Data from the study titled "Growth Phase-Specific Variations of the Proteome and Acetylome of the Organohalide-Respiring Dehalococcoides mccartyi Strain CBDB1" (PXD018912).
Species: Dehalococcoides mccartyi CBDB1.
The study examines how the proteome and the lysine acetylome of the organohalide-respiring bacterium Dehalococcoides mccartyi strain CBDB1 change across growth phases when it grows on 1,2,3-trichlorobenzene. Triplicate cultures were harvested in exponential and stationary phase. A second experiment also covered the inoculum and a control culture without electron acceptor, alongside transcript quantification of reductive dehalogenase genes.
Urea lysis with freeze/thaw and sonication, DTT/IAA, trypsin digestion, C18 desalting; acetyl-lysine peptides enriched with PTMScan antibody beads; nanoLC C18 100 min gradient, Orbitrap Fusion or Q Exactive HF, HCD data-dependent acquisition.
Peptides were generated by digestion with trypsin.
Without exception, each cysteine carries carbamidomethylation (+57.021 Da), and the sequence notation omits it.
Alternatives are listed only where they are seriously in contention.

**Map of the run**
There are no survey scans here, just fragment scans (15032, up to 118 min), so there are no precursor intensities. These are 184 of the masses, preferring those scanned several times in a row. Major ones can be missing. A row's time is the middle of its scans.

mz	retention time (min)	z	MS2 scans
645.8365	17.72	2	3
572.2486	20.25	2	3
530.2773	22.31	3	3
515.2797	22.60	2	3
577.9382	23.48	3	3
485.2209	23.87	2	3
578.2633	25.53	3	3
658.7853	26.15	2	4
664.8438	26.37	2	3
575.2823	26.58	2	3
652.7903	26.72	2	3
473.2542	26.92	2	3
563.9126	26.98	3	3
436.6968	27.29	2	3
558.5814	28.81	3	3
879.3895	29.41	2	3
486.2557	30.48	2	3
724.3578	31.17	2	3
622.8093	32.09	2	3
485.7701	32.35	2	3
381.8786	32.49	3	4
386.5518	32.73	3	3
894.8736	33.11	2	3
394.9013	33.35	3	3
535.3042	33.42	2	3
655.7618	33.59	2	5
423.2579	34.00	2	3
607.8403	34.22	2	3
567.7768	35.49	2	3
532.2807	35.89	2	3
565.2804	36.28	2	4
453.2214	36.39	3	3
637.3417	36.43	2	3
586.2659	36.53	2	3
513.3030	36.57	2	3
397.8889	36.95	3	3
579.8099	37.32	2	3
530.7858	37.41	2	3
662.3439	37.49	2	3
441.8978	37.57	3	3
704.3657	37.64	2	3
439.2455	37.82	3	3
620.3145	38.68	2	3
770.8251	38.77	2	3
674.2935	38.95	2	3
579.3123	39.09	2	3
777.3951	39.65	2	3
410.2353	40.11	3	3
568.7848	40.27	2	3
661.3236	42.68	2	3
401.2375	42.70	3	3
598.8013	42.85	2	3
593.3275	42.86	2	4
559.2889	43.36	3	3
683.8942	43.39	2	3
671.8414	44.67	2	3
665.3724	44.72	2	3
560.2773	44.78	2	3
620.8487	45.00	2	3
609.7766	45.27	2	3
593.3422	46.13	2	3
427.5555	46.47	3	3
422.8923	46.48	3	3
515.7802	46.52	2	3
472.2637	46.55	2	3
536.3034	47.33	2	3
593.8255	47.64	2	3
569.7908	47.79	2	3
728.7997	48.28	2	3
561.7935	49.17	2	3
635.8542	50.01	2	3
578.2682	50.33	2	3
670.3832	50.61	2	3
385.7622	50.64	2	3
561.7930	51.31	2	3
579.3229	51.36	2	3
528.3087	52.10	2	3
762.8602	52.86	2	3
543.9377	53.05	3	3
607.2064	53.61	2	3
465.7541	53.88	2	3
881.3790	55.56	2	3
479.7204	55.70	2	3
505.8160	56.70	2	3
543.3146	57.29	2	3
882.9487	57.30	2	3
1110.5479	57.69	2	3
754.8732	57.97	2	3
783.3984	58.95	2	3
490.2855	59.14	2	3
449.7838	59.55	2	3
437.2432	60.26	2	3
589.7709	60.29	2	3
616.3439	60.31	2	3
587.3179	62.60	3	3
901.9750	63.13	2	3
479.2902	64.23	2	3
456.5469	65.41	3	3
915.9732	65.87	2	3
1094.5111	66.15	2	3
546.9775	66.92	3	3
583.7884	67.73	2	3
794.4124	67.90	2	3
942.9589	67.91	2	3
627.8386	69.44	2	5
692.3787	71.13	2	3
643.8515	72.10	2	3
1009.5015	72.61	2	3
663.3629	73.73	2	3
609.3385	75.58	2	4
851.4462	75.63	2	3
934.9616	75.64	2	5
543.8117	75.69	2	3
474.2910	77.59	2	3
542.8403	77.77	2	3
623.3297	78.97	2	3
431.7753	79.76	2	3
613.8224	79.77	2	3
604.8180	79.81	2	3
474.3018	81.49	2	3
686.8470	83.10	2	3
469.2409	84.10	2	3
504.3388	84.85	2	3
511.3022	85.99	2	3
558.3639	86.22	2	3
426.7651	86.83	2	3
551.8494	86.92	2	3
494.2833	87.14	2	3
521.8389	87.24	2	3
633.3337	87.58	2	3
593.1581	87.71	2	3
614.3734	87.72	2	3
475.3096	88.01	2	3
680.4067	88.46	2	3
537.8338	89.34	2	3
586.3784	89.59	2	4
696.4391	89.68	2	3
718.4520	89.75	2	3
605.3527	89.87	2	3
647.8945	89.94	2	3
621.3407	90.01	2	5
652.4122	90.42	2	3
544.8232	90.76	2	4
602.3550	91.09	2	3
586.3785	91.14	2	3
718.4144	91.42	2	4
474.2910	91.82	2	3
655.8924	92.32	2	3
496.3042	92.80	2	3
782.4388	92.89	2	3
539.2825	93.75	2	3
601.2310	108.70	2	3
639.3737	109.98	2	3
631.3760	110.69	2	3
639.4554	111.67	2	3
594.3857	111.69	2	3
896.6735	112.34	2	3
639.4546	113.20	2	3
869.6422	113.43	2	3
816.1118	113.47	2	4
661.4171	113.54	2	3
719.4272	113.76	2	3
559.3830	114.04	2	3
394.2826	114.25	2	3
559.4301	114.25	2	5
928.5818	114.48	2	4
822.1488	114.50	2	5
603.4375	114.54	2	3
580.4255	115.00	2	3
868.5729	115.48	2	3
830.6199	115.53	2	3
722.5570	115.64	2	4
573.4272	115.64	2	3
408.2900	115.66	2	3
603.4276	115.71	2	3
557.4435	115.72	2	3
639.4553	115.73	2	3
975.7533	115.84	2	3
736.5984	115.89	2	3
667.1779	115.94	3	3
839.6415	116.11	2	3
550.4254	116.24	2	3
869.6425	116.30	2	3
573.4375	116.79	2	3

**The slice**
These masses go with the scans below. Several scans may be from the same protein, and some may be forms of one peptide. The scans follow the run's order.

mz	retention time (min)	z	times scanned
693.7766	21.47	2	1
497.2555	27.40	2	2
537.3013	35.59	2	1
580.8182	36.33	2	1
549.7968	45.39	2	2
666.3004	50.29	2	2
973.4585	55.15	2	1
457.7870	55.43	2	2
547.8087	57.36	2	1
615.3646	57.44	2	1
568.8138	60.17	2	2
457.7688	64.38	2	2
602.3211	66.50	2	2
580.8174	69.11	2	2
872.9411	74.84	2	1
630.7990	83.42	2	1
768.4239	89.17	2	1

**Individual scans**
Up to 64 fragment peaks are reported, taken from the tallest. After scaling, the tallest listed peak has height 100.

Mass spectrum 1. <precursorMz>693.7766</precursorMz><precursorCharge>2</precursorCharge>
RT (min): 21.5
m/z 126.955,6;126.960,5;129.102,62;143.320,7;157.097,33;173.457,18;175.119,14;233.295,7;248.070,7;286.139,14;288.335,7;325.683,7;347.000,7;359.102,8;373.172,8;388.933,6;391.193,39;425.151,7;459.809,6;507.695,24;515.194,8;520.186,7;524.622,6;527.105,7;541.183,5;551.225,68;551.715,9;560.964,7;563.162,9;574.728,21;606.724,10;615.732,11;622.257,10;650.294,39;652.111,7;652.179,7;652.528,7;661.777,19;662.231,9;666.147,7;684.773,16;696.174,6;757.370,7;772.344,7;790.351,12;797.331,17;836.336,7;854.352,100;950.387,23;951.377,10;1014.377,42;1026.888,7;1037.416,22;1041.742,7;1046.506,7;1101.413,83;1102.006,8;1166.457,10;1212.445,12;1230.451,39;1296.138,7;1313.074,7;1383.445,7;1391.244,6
Annotation:
175.119,y1+
391.193,y3+
551.225,y4+
650.294,y5+
797.331,y6+
854.352,y7+
1014.377,y8+
507.695,y8++
1101.413,y9+
1230.451,y10+
615.732,y10++
157.097,b2+
286.139,b3+
373.172,b4+
836.336,b8+
1212.445,b11+
790.351,y7-CH4SO+
950.387,y8-CH4SO+
1037.416,y9-CH4SO+
1166.457,y10-CH4SO+
606.724,y10-H2O++
515.194,b5-H2O+
129.102,a2+
661.777,precursor-CH4SO++
684.773,precursor-H2O++
248.070,int(SC)
Likeliest peptide: GVESCGM[+15.9949]VCSER
Probability correct: 99%

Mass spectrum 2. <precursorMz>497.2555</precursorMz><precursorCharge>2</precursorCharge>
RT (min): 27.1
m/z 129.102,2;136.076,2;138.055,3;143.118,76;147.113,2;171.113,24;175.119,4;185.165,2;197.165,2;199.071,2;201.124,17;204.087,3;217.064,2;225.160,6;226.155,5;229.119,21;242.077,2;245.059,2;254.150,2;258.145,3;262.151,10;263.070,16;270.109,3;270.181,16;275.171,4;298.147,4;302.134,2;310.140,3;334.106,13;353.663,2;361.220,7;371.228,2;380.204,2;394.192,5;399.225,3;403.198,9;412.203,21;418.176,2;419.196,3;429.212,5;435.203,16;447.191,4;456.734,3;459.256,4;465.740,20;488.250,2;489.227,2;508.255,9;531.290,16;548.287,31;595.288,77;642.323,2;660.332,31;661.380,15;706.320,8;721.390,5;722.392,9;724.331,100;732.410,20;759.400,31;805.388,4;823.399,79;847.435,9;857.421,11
Annotation:
175.119,y1+
262.151,y2+
361.220,y3+
508.255,y4+
595.288,y5+
298.147,y5++
724.331,y6+
823.399,y7+
412.203,y7++
171.113,b2+
270.181,b3+
399.225,b4+
531.290,y5-CH4SO+
660.332,y6-CH4SO+
706.320,y6-H2O+
353.663,y6-H2O++
759.400,y7-CH4SO+
805.388,y7-H2O+
380.204,y7-CH4SO++
403.198,y7-H2O++
143.118,a2+
371.228,a4+
488.250,precursor-H2O++
201.124,int(VE-CO)
229.119,int(VE)
Likeliest peptide: GIVESM[+15.9949]VSR
Probability correct: 99%
Likely also present: M[+15.9949]DAILCQK, charge 2, m/z 497.74; its peaks: y1+ 147.113, b2+ 263.070, y2+ 275.171, b3+ 334.106, y3+ 435.203, b4+ 447.191, y4+ 548.287, y6+ 732.410, y7+ 847.435

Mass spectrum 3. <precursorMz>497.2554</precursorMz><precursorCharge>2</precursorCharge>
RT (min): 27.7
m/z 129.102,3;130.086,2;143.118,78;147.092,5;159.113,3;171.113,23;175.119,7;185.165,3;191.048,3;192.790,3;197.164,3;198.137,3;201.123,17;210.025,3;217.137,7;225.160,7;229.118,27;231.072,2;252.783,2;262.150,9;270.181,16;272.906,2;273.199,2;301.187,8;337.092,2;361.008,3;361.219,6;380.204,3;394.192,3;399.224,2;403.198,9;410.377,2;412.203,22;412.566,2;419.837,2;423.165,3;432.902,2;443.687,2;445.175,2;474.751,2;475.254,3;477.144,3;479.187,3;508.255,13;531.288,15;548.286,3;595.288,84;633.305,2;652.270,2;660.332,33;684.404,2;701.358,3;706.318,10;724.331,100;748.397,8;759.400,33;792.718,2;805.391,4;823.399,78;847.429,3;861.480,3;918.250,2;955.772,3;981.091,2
The same precursor as scan 2. Recurring here: scan 2's y1+, y2+, y3+, y4+, y5+, y6+, y7+ and y7++.
Annotation:
175.119,y1+
262.150,y2+
361.219,y3+
508.255,y4+
595.288,y5+
724.331,y6+
823.399,y7+
412.203,y7++
171.113,b2+
270.181,b3+
399.224,b4+
531.288,y5-CH4SO+
660.332,y6-CH4SO+
706.318,y6-H2O+
759.400,y7-CH4SO+
805.391,y7-H2O+
380.204,y7-CH4SO++
403.198,y7-H2O++
143.118,a2+
201.123,int(VE-CO)
229.118,int(VE)
Likeliest peptide: GIVESM[+15.9949]VSR
Probability correct: 99%

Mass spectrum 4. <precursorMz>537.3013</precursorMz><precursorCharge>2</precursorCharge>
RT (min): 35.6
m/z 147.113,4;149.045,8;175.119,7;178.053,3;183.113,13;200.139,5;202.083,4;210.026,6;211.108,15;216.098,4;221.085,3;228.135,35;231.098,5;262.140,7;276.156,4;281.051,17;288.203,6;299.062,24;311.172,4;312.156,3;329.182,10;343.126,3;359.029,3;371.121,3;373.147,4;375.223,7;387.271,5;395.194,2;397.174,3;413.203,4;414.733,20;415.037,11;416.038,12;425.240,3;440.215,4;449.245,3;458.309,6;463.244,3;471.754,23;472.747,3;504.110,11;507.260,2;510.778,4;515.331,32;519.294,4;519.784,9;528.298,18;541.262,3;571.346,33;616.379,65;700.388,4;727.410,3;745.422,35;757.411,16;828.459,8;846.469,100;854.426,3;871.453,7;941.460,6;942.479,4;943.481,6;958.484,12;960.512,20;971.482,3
Annotation:
175.119,y1+
288.203,y2+
387.271,y3+
458.309,y4+
515.331,y5+
616.379,y6+
745.422,y7+
846.469,y8+
960.512,y9+
228.135,b2+
329.182,b3+
727.410,y7-H2O+
828.459,y8-H2O+
414.733,y8-H2O++
943.481,y9-NH3+
471.754,y9-H2O++
211.108,b2-NH3+
311.172,b3-H2O+
312.156,b3-NH3+
440.215,b4-H2O+
541.262,b5-H2O+
200.139,a2+
528.298,precursor-H2O++
216.098,int(NT)
231.098,int(TE)
Likeliest peptide: LNTETGAVLR
Probability correct: 99%

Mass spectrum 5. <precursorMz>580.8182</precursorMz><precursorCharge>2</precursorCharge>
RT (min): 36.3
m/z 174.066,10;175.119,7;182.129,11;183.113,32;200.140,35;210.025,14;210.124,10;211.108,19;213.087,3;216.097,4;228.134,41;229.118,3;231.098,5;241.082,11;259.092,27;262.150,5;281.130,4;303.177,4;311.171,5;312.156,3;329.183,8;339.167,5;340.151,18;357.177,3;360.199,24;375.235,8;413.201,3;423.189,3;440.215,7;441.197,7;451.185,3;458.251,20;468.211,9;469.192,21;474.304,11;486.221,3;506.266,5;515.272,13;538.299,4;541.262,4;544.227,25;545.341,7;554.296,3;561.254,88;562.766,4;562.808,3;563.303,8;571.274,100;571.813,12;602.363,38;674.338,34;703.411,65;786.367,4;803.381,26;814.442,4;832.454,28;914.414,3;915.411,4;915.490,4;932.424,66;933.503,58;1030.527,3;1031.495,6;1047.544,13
Compared with scan 4, this peptide measures about 87.03 Da heavier. Shared peaks include scan 4's b2+ and b3+. Shifted by that mass: scan 4's y1+ to 262.150 (y2+ here), y2+ to 375.235 (y3+ here), y3+ to 474.304 (y4+ here), y4+ to 545.341 (y5+ here), y5+ to 602.363 (y6+ here).
Annotation:
262.150,y2+
375.235,y3+
474.304,y4+
545.341,y5+
602.363,y6+
703.411,y7+
832.454,y8+
933.503,y9+
1047.544,y10+
228.134,b2+
329.183,b3+
814.442,y8-H2O+
915.490,y9-H2O+
458.251,y9-H2O++
1030.527,y10-NH3+
515.272,y10-H2O++
210.124,b2-H2O+
211.108,b2-NH3+
311.171,b3-H2O+
312.156,b3-NH3+
440.215,b4-H2O+
441.197,b4-NH3+
541.262,b5-H2O+
200.140,a2+
571.813,precursor-H2O++
213.087,int(TE-H2O)
216.097,int(NT)
231.098,int(TE)
Likeliest peptide: LNTETGAVLRS
Probability correct: 99%

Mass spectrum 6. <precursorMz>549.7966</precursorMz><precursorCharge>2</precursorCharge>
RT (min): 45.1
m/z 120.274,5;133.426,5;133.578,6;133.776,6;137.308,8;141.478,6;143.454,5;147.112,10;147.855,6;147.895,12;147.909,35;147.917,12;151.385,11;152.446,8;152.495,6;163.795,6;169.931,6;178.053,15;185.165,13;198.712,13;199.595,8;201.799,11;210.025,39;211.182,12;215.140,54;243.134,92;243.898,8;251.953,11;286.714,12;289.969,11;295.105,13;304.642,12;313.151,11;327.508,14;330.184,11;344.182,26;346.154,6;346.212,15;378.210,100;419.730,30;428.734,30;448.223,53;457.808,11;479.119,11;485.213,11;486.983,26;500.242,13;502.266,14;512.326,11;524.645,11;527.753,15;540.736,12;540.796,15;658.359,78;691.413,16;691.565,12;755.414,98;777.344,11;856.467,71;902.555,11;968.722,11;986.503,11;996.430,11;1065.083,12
Annotation:
147.112,y1+
448.223,y4+
658.359,y6+
755.414,y7+
378.210,y7++
856.467,y8+
428.734,y8++
243.134,b2+
344.182,b3+
691.413,y7-CH4SO+
346.212,y7-CH4SO++
419.730,y8-H2O++
215.140,a2+
540.796,precursor-H2O++
Likeliest peptide: IETPPLPGM[+15.9949]K
Probability correct: 98%

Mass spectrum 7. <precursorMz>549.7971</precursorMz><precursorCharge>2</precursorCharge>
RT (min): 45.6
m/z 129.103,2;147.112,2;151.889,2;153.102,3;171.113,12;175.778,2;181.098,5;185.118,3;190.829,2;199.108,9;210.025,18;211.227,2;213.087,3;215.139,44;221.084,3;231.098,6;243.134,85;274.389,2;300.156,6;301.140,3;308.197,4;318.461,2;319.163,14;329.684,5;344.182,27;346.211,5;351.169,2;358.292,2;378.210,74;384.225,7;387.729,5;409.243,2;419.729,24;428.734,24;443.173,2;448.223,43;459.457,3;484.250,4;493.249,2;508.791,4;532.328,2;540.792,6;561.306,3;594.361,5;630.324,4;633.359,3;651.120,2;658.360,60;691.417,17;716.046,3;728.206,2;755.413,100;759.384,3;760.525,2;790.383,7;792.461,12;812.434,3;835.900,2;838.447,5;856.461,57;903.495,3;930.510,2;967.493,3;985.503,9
Same precursor as scan 6. Recurring here: that scan's b3+, y1+, y4+, y6+, y7+, y7++, y8+ and y8++.
Annotation:
147.112,y1+
351.169,y3+
448.223,y4+
561.306,y5+
658.360,y6+
329.684,y6++
755.413,y7+
378.210,y7++
856.461,y8+
428.734,y8++
985.503,y9+
243.134,b2+
344.182,b3+
129.103,y1-H2O+
384.225,y4-CH4SO+
594.361,y6-CH4SO+
691.417,y7-CH4SO+
346.211,y7-CH4SO++
792.461,y8-CH4SO+
838.447,y8-H2O+
419.729,y8-H2O++
967.493,y9-H2O+
484.250,y9-H2O++
633.359,b6-H2O+
215.139,a2+
540.792,precursor-H2O++
171.113,int(TP-CO)
181.098,int(TP-H2O)
199.108,int(TP)
213.087,int(ET-H2O)
231.098,int(ET)
308.197,int(PPL)
409.243,int(TPPL)
Likeliest peptide: IETPPLPGM[+15.9949]K
Probability correct: 99%

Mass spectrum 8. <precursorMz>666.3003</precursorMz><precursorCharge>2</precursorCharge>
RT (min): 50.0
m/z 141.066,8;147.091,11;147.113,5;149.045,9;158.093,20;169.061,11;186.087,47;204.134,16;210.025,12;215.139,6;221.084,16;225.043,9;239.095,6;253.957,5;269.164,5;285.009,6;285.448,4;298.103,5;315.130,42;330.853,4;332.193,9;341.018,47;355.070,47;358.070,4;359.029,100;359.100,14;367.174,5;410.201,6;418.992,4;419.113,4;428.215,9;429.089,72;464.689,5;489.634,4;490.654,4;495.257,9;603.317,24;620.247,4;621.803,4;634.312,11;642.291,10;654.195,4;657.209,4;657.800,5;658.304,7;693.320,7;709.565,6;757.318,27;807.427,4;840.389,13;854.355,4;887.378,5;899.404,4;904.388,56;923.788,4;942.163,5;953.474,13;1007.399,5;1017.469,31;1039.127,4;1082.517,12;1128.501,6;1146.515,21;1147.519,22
Annotation:
147.113,y1+
204.134,y2+
332.193,y3+
495.257,y4+
642.291,y5+
757.318,y6+
904.388,y7+
1017.469,y8+
1146.515,y9+
186.087,b2+
315.130,b3+
428.215,b4+
693.320,y6-CH4SO+
840.389,y7-CH4SO+
953.474,y8-CH4SO+
1082.517,y9-CH4SO+
1128.501,y9-H2O+
169.061,b2-NH3+
298.103,b3-NH3+
410.201,b4-H2O+
158.093,a2+
1147.519,y9+ 13C
Likeliest peptide: NAELFDM[+15.9949]YQGK
Probability correct: 99%

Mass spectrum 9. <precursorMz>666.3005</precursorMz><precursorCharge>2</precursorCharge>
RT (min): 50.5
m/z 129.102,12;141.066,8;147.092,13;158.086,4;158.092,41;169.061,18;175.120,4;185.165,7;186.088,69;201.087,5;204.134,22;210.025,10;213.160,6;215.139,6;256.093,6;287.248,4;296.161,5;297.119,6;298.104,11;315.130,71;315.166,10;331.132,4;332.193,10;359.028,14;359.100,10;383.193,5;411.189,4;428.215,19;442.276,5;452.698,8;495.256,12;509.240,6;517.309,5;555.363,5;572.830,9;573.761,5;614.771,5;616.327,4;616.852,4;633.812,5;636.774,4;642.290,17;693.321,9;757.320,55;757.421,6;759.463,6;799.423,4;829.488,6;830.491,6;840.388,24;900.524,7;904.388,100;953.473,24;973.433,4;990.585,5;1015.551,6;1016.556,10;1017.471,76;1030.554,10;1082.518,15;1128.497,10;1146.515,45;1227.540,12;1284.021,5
The same precursor as scan 8. Shared peaks include scan 8's y2+, y3+, y4+, y5+, y6+, y7+, y8+ and y9+.
Annotation:
204.134,y2+
332.193,y3+
495.256,y4+
642.290,y5+
757.320,y6+
904.388,y7+
452.698,y7++
1017.471,y8+
509.240,y8++
1146.515,y9+
573.761,y9++
186.088,b2+
315.130,b3+
428.215,b4+
129.102,y1-H2O+
315.166,y3-NH3+
693.321,y6-CH4SO+
840.388,y7-CH4SO+
953.473,y8-CH4SO+
1082.518,y9-CH4SO+
1128.497,y9-H2O+
169.061,b2-NH3+
297.119,b3-H2O+
298.104,b3-NH3+
411.189,b4-NH3+
158.092,a2+
201.087,int(AE)
Likeliest peptide: NAELFDM[+15.9949]YQGK
Probability correct: 99%

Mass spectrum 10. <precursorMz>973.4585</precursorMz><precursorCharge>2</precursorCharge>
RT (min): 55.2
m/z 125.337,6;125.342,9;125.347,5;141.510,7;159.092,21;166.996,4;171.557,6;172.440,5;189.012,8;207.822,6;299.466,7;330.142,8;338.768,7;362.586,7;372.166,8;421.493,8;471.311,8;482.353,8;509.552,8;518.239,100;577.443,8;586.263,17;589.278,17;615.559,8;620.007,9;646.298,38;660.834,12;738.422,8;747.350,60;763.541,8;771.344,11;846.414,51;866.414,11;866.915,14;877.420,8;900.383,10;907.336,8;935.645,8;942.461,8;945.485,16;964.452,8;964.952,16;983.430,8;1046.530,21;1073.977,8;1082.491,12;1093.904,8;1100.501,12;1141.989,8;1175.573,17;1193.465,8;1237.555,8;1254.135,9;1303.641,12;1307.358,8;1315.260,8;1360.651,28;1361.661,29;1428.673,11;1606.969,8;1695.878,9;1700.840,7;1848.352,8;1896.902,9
Annotation:
518.239,y4+
589.278,y5+
646.298,y6+
747.350,y7+
846.414,y8+
945.485,y9+
1046.530,y10+
1175.573,y11+
1303.641,y12+
1360.651,y13+
866.414,y16++
586.263,b5+
771.344,b7+
900.383,b8+
1100.501,b10+
1428.673,b14+
983.430,b9-H2O+
1082.491,b10-H2O+
964.452,precursor-H2O++
964.952,precursor-NH3++
372.166,int(WGQ)
159.092,immonium W
866.915,y16++ 13C
1361.661,y13+ 13C
Likeliest peptide: VDWGQGQETVVTGAPNCK
Probability correct: 99%

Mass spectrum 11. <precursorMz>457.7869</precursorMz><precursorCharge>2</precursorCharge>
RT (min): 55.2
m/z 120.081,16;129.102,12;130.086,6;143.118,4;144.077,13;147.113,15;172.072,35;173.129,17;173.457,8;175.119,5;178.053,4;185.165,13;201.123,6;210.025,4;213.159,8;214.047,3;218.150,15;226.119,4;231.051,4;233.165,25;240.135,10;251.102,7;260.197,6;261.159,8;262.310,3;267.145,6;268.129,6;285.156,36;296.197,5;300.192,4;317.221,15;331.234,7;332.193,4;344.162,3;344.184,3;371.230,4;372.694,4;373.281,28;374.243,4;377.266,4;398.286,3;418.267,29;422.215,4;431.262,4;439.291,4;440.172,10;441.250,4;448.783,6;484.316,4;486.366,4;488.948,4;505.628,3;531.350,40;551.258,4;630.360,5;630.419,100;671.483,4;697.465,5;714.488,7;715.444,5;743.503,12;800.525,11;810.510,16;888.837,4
Annotation:
147.113,y1+
218.150,y2+
331.234,y3+
418.267,y4+
531.350,y5+
630.419,y6+
743.503,y7+
800.525,y8+
172.072,b2+
285.156,b3+
129.102,y1-H2O+
130.086,y1-NH3+
201.123,y2-NH3+
267.145,b3-H2O+
268.129,b3-NH3+
144.077,a2+
448.783,precursor-H2O++
185.165,int(IV-CO)
213.159,int(IV)
300.192,int(VLS)
Likeliest peptide: NGIVLSLAK
Probability correct: 99%

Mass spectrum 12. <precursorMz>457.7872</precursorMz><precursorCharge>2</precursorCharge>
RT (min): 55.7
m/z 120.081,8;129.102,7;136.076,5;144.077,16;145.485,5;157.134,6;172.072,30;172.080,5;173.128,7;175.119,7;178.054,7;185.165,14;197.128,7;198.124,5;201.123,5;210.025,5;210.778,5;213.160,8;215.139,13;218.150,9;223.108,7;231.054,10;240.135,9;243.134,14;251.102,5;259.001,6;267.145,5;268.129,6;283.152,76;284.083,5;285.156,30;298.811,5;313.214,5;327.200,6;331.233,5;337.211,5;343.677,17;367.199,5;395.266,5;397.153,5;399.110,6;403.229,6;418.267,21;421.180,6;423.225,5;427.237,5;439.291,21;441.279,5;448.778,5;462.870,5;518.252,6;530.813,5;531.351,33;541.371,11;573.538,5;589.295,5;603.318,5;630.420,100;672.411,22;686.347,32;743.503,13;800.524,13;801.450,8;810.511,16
The same precursor as scan 11. The peaks in common include scan 11's b3+, y2+, y3+, y4+, y5+, y6+, y7+ and y8+.
Annotation:
218.150,y2+
331.233,y3+
418.267,y4+
531.351,y5+
630.420,y6+
743.503,y7+
800.524,y8+
172.072,b2+
285.156,b3+
129.102,y1-H2O+
201.123,y2-NH3+
267.145,b3-H2O+
268.129,b3-NH3+
367.199,b4-NH3+
144.077,a2+
448.778,precursor-H2O++
Likeliest peptide: NGIVLSLAK
Probability correct: 99%

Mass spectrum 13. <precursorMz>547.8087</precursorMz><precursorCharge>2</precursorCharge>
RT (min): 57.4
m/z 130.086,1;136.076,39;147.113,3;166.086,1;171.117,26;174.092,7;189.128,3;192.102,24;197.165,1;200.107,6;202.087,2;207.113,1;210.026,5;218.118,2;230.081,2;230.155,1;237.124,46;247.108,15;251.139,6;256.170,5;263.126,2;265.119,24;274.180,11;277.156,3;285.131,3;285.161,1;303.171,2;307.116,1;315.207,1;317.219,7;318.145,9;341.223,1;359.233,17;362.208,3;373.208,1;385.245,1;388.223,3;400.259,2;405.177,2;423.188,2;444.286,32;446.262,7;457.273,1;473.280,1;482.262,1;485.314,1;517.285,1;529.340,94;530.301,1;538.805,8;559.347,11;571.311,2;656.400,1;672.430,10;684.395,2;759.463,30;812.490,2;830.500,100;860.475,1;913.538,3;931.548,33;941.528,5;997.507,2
Annotation:
147.113,y1+
317.219,y3+
446.262,y4+
559.347,y5+
672.430,y6+
759.463,y7+
830.500,y8+
931.548,y9+
265.119,b2+
423.188,b4+
130.086,y1-NH3+
812.490,y8-H2O+
913.538,y9-H2O+
457.273,y9-H2O++
247.108,b2-H2O+
318.145,b3-H2O+
405.177,b4-H2O+
237.124,a2+
538.805,precursor-H2O++
373.208,int(TASL)
385.245,int(ASLI)
136.076,immonium Y
Likeliest peptide: YTASLIEGIK
Probability correct: 99%

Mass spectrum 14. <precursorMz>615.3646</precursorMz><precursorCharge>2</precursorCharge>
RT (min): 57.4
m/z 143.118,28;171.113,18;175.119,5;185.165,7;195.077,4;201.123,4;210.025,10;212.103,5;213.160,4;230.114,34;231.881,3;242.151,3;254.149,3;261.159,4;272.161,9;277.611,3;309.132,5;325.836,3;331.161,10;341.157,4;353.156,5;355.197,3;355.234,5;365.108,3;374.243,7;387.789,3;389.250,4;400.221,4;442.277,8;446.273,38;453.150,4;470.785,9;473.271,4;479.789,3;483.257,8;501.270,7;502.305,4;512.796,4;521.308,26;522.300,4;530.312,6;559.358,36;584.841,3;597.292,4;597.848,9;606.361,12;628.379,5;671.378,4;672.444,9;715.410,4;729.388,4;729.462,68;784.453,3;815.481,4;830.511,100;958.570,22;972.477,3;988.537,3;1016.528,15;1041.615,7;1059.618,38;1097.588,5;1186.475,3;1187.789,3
Annotation:
175.119,y1+
389.250,y3+
446.273,y4+
559.358,y5+
672.444,y6+
729.462,y7+
830.511,y8+
958.570,y9+
479.789,y9++
1059.618,y10+
530.312,y10++
171.113,b2+
272.161,b3+
400.221,b4+
501.270,b5+
671.378,b7+
784.453,b8+
470.785,y9-H2O++
1041.615,y10-H2O+
521.308,y10-H2O++
254.149,b3-H2O+
483.257,b5-H2O+
143.118,a2+
473.271,a5+
606.361,precursor-H2O++
201.123,int(VT)
212.103,int(TQ-H2O)
230.114,int(TQ)
331.161,int(TQT)
Likeliest peptide: AVTQTGLIGTLR
Probability correct: 99%

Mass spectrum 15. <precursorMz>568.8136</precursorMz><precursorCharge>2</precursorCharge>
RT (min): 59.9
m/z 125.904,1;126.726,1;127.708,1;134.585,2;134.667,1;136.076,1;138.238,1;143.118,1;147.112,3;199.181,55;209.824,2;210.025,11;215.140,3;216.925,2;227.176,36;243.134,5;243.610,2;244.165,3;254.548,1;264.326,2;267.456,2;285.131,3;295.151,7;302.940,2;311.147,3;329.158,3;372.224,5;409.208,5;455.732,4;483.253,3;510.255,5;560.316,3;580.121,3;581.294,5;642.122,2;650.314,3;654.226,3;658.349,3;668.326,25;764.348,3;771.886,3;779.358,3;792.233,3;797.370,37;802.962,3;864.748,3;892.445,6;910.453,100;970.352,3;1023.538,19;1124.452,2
Annotation:
147.112,y1+
409.208,y3+
510.255,y4+
581.294,y5+
668.326,y6+
797.370,y7+
910.453,y8+
455.732,y8++
1023.538,y9+
227.176,b2+
650.314,y6-H2O+
779.358,y7-H2O+
892.445,y8-H2O+
199.181,a2+
215.140,int(LE-CO)
243.134,int(LE)
Likeliest peptide: ILLESATFDK
Probability correct: 99%

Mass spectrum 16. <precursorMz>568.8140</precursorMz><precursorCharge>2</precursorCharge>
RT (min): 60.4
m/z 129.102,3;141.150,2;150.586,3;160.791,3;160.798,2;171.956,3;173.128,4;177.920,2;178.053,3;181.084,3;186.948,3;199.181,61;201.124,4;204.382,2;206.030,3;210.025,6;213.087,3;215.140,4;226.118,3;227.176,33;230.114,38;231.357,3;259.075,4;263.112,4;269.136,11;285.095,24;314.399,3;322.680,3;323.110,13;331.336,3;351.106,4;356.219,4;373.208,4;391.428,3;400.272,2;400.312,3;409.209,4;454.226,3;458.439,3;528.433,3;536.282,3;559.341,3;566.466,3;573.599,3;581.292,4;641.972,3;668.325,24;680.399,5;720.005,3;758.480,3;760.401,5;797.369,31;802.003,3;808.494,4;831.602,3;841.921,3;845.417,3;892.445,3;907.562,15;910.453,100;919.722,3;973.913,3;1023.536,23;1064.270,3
The same precursor as scan 15. The peaks in common include scan 15's b2+, y3+, y5+, y6+, y7+, y8+ and y9+.
Annotation:
409.209,y3+
581.292,y5+
668.325,y6+
797.369,y7+
910.453,y8+
1023.536,y9+
227.176,b2+
129.102,y1-H2O+
892.445,y8-H2O+
199.181,a2+
356.219,int(LLE)
Likeliest peptide: ILLESATFDK
Probability correct: 99%

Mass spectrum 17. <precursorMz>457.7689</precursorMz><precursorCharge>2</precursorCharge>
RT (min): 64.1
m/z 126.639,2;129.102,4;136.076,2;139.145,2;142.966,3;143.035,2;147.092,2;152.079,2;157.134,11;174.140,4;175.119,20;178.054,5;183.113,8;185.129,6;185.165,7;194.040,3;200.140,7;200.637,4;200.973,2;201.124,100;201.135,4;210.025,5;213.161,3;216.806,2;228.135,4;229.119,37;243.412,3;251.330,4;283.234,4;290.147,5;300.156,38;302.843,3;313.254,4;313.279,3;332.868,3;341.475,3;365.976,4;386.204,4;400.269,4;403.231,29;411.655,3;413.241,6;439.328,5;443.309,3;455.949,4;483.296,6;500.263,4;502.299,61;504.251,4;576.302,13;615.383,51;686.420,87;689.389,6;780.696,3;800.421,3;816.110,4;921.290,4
Annotation:
175.119,y1+
290.147,y2+
403.231,y3+
502.299,y4+
615.383,y5+
686.420,y6+
229.119,b2+
300.156,b3+
413.241,b4+
386.204,y3-NH3+
201.124,a2+
157.134,int(LA-CO)
185.129,int(LA)
185.165,int(LV-CO)
213.161,int(LV)
Likeliest peptide: DLALVIDR
Probability correct: 65%
Alternative assignments: DLALVLDR (prob. 35%)

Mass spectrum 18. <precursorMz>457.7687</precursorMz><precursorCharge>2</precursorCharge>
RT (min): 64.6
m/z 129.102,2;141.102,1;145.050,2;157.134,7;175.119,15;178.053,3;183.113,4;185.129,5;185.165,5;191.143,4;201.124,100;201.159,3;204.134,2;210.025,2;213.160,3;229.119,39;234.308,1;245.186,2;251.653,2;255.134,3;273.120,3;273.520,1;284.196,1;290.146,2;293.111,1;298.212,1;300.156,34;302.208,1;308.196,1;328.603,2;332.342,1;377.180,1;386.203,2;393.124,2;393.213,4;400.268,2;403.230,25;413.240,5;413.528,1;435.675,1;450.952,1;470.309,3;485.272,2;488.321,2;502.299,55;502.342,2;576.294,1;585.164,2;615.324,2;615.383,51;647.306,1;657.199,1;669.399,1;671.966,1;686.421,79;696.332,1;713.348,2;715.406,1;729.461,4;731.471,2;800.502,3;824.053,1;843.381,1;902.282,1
Annotation:
175.119,y1+
290.146,y2+
403.230,y3+
502.299,y4+
251.653,y4++
615.383,y5+
308.196,y5++
686.421,y6+
229.119,b2+
300.156,b3+
413.240,b4+
273.120,y2-NH3+
386.203,y3-NH3+
485.272,y4-NH3+
669.399,y6-NH3+
201.124,a2+
157.134,int(LA-CO)
185.129,int(LA)
185.165,int(LV-CO)
213.160,int(LV)
284.196,int(ALV)
298.212,int(LAL)
Likeliest peptide: DLALVIDR
Probability correct: 65%
Alternative assignments: DLALVLDR (prob. 35%)

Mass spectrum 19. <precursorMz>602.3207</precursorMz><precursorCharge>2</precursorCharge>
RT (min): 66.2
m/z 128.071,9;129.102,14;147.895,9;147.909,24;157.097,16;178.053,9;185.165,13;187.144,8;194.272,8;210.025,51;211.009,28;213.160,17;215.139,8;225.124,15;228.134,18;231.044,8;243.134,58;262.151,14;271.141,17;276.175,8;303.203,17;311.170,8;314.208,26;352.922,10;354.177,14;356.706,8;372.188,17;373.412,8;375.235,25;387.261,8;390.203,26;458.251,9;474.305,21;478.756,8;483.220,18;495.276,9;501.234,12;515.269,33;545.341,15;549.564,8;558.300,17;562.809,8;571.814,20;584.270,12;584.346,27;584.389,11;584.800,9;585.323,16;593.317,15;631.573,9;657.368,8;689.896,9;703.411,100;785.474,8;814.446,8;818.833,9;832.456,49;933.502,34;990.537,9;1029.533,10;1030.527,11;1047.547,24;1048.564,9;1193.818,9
Against scan 5, this peptide measures about 43.00 Da heavier. Shared peaks include that scan's y2+, y3+, y4+, y5+, y7+, y8+, y9+ and y10+. Shifted by that mass: that scan's b2+ to 271.141, b3+ to 372.188.
Annotation:
262.151,y2+
375.235,y3+
474.305,y4+
545.341,y5+
703.411,y7+
832.456,y8+
933.502,y9+
1047.547,y10+
157.097,b1+
271.141,b2+
372.188,b3+
501.234,b4+
814.446,y8-H2O+
458.251,y9-H2O++
1029.533,y10-H2O+
1030.527,y10-NH3+
515.269,y10-H2O++
354.177,b3-H2O+
483.220,b4-H2O+
584.270,b5-H2O+
129.102,a1+
593.317,precursor-H2O++
185.165,int(VL-CO)
213.160,int(VL)
228.134,int(GAV)
Likeliest peptide: [+43.0058]-LNTETGAVLRS
Probability correct: 90%

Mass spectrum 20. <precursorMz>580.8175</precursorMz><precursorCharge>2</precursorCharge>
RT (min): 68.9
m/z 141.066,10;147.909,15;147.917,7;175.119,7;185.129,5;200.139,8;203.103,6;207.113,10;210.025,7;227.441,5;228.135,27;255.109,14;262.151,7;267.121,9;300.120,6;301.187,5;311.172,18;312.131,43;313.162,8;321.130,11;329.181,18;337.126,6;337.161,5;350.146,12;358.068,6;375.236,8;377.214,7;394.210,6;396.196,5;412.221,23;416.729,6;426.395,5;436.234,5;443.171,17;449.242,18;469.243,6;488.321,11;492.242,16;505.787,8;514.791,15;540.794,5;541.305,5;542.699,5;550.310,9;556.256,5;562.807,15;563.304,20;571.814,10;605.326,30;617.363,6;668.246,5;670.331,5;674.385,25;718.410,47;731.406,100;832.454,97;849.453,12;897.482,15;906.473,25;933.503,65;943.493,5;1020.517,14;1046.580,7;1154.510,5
Same precursor as scan 5, but 33 min later. The peaks in common include that scan's b2+, b3+, y2+, y3+, y8+ and y9+.
Annotation:
262.151,y2+
375.236,y3+
832.454,y8+
416.729,y8++
933.503,y9+
228.135,b2+
329.181,b3+
311.172,b3-H2O+
200.139,a2+
301.187,a3+
571.814,precursor-H2O++
Likeliest peptide: LNTETGAVLRS
Probability correct: 75%
Alternative assignments: LNTTEGAVLRS (prob. 15%)

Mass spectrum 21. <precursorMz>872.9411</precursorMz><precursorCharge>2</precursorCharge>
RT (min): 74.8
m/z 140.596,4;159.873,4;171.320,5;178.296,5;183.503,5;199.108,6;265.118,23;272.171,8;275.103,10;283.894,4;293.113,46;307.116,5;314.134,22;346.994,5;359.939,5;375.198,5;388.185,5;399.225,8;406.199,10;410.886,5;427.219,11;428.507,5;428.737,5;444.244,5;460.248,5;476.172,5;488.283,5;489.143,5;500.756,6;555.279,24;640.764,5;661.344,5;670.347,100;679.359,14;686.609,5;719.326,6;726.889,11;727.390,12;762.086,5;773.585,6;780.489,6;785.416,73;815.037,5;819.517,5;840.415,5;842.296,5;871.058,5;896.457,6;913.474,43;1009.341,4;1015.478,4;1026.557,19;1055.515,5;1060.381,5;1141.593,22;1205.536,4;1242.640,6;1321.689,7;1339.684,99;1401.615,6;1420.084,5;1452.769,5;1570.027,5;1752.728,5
Annotation:
375.198,y3+
488.283,y4+
785.416,y7+
913.474,y8+
1026.557,y9+
1141.593,y10+
1242.640,y11+
1339.684,y12+
670.347,y12++
1452.769,y13+
726.889,y13++
293.113,b2+
406.199,b3+
719.326,b6+
661.344,y12-H2O++
275.103,b2-H2O+
388.185,b3-H2O+
265.118,a2+
199.108,int(PT)
314.134,int(PTD)
427.219,int(LPTD)
555.279,int(PTDIQ)
727.390,y13++ 13C
Likeliest peptide: EYLPTDIQPAELAER
Probability correct: 99%

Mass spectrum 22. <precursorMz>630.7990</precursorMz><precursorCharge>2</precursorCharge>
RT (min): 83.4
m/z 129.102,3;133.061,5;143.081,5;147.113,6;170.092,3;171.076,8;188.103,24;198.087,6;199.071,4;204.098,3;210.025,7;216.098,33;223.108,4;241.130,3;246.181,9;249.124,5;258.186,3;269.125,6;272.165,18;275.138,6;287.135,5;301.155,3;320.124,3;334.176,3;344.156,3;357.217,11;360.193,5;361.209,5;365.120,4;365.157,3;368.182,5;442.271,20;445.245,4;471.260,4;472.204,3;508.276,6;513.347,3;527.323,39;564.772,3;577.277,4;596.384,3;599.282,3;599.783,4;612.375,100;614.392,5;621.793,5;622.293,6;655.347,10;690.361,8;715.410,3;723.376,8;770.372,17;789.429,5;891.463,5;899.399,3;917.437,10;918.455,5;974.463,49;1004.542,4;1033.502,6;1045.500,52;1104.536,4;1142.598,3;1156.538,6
Annotation:
147.113,y1+
246.181,y2+
361.209,y3+
508.276,y4+
655.347,y5+
770.372,y6+
917.437,y7+
974.463,y8+
1045.500,y9+
216.098,b2+
287.135,b3+
344.156,b4+
129.102,y1-H2O+
564.772,y10-H2O++
198.087,b2-H2O+
199.071,b2-NH3+
269.125,b3-H2O+
188.103,a2+
621.793,precursor-H2O++
320.124,int(GFD)
622.293,precursor-H2O++ 13C
Likeliest peptide: NTAGFDFFDVK
Probability correct: 99%

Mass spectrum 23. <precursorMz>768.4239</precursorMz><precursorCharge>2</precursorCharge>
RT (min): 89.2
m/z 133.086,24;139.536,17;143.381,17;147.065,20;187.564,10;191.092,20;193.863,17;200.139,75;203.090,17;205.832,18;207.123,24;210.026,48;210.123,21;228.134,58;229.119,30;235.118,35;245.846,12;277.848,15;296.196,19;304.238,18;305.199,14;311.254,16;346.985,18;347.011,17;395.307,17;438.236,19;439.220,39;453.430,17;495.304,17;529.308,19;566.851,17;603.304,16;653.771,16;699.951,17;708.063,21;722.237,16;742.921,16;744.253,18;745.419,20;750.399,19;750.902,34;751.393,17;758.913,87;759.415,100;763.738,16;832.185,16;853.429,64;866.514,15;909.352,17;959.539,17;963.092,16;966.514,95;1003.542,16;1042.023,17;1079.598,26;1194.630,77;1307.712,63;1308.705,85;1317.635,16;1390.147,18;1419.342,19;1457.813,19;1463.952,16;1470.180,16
Annotation:
853.429,y7+
966.514,y8+
1079.598,y9+
1194.630,y10+
1307.712,y11+
228.134,b2+
210.123,b2-H2O+
438.236,b4-H2O+
439.220,b4-NH3+
200.139,a2+
758.913,precursor-H2O++
759.415,precursor-NH3++
229.119,int(ID)
1308.705,y11+ 13C
Likeliest peptide: QVIDILSEYDLVK as its M+1 isotope
Probability correct: 90%

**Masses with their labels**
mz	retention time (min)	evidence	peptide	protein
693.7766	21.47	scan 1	GVESCGM[+15.9949]VCSER	pheT
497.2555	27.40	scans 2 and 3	GIVESM[+15.9949]VSR	pheT
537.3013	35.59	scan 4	LNTETGAVLR	pheT
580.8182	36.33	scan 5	LNTETGAVLRS	pheT
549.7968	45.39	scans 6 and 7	IETPPLPGM[+15.9949]K	pheT
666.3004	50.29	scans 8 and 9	NAELFDM[+15.9949]YQGK	pheT
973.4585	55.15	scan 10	VDWGQGQETVVTGAPNCK	pheT
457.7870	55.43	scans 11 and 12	NGIVLSLAK	pheT
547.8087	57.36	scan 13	YTASLIEGIK	pheT
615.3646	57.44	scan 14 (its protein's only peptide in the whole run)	AVTQTGLIGTLR	Fasciclin domain protein (A0A916NZU6) (rests on one peptide)
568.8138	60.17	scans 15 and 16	ILLESATFDK	pheT
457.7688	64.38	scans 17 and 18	DLALVIDR (I or L uncertain)	pheT
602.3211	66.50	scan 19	[+43.0058]-LNTETGAVLRS	pheT
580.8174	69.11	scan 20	LNTETGAVLRS (uncertain)	pheT, if the peptide is right
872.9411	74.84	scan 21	EYLPTDIQPAELAER	pheT
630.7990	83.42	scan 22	NTAGFDFFDVK	pheT
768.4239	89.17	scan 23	QVIDILSEYDLVK as its M+1 isotope	pheT

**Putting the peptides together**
- Scans 1, 2, 3, 4, 5, 6, 7, 8, 9, 10, 11, 12, 13, 15, 16, 17, 18, 19, 21, 22 and 23: 14 peptides of Phenylalanine--tRNA ligase beta subunit (pheT, Q3ZZD2). These scans cover residues 10-24, 67-84, 116-127, 220-229, 335-344, 407-415, 502-511, 624-643, 725-732, 738-761 and 799-809 of its 809 residues. Scan 20 may belong here too.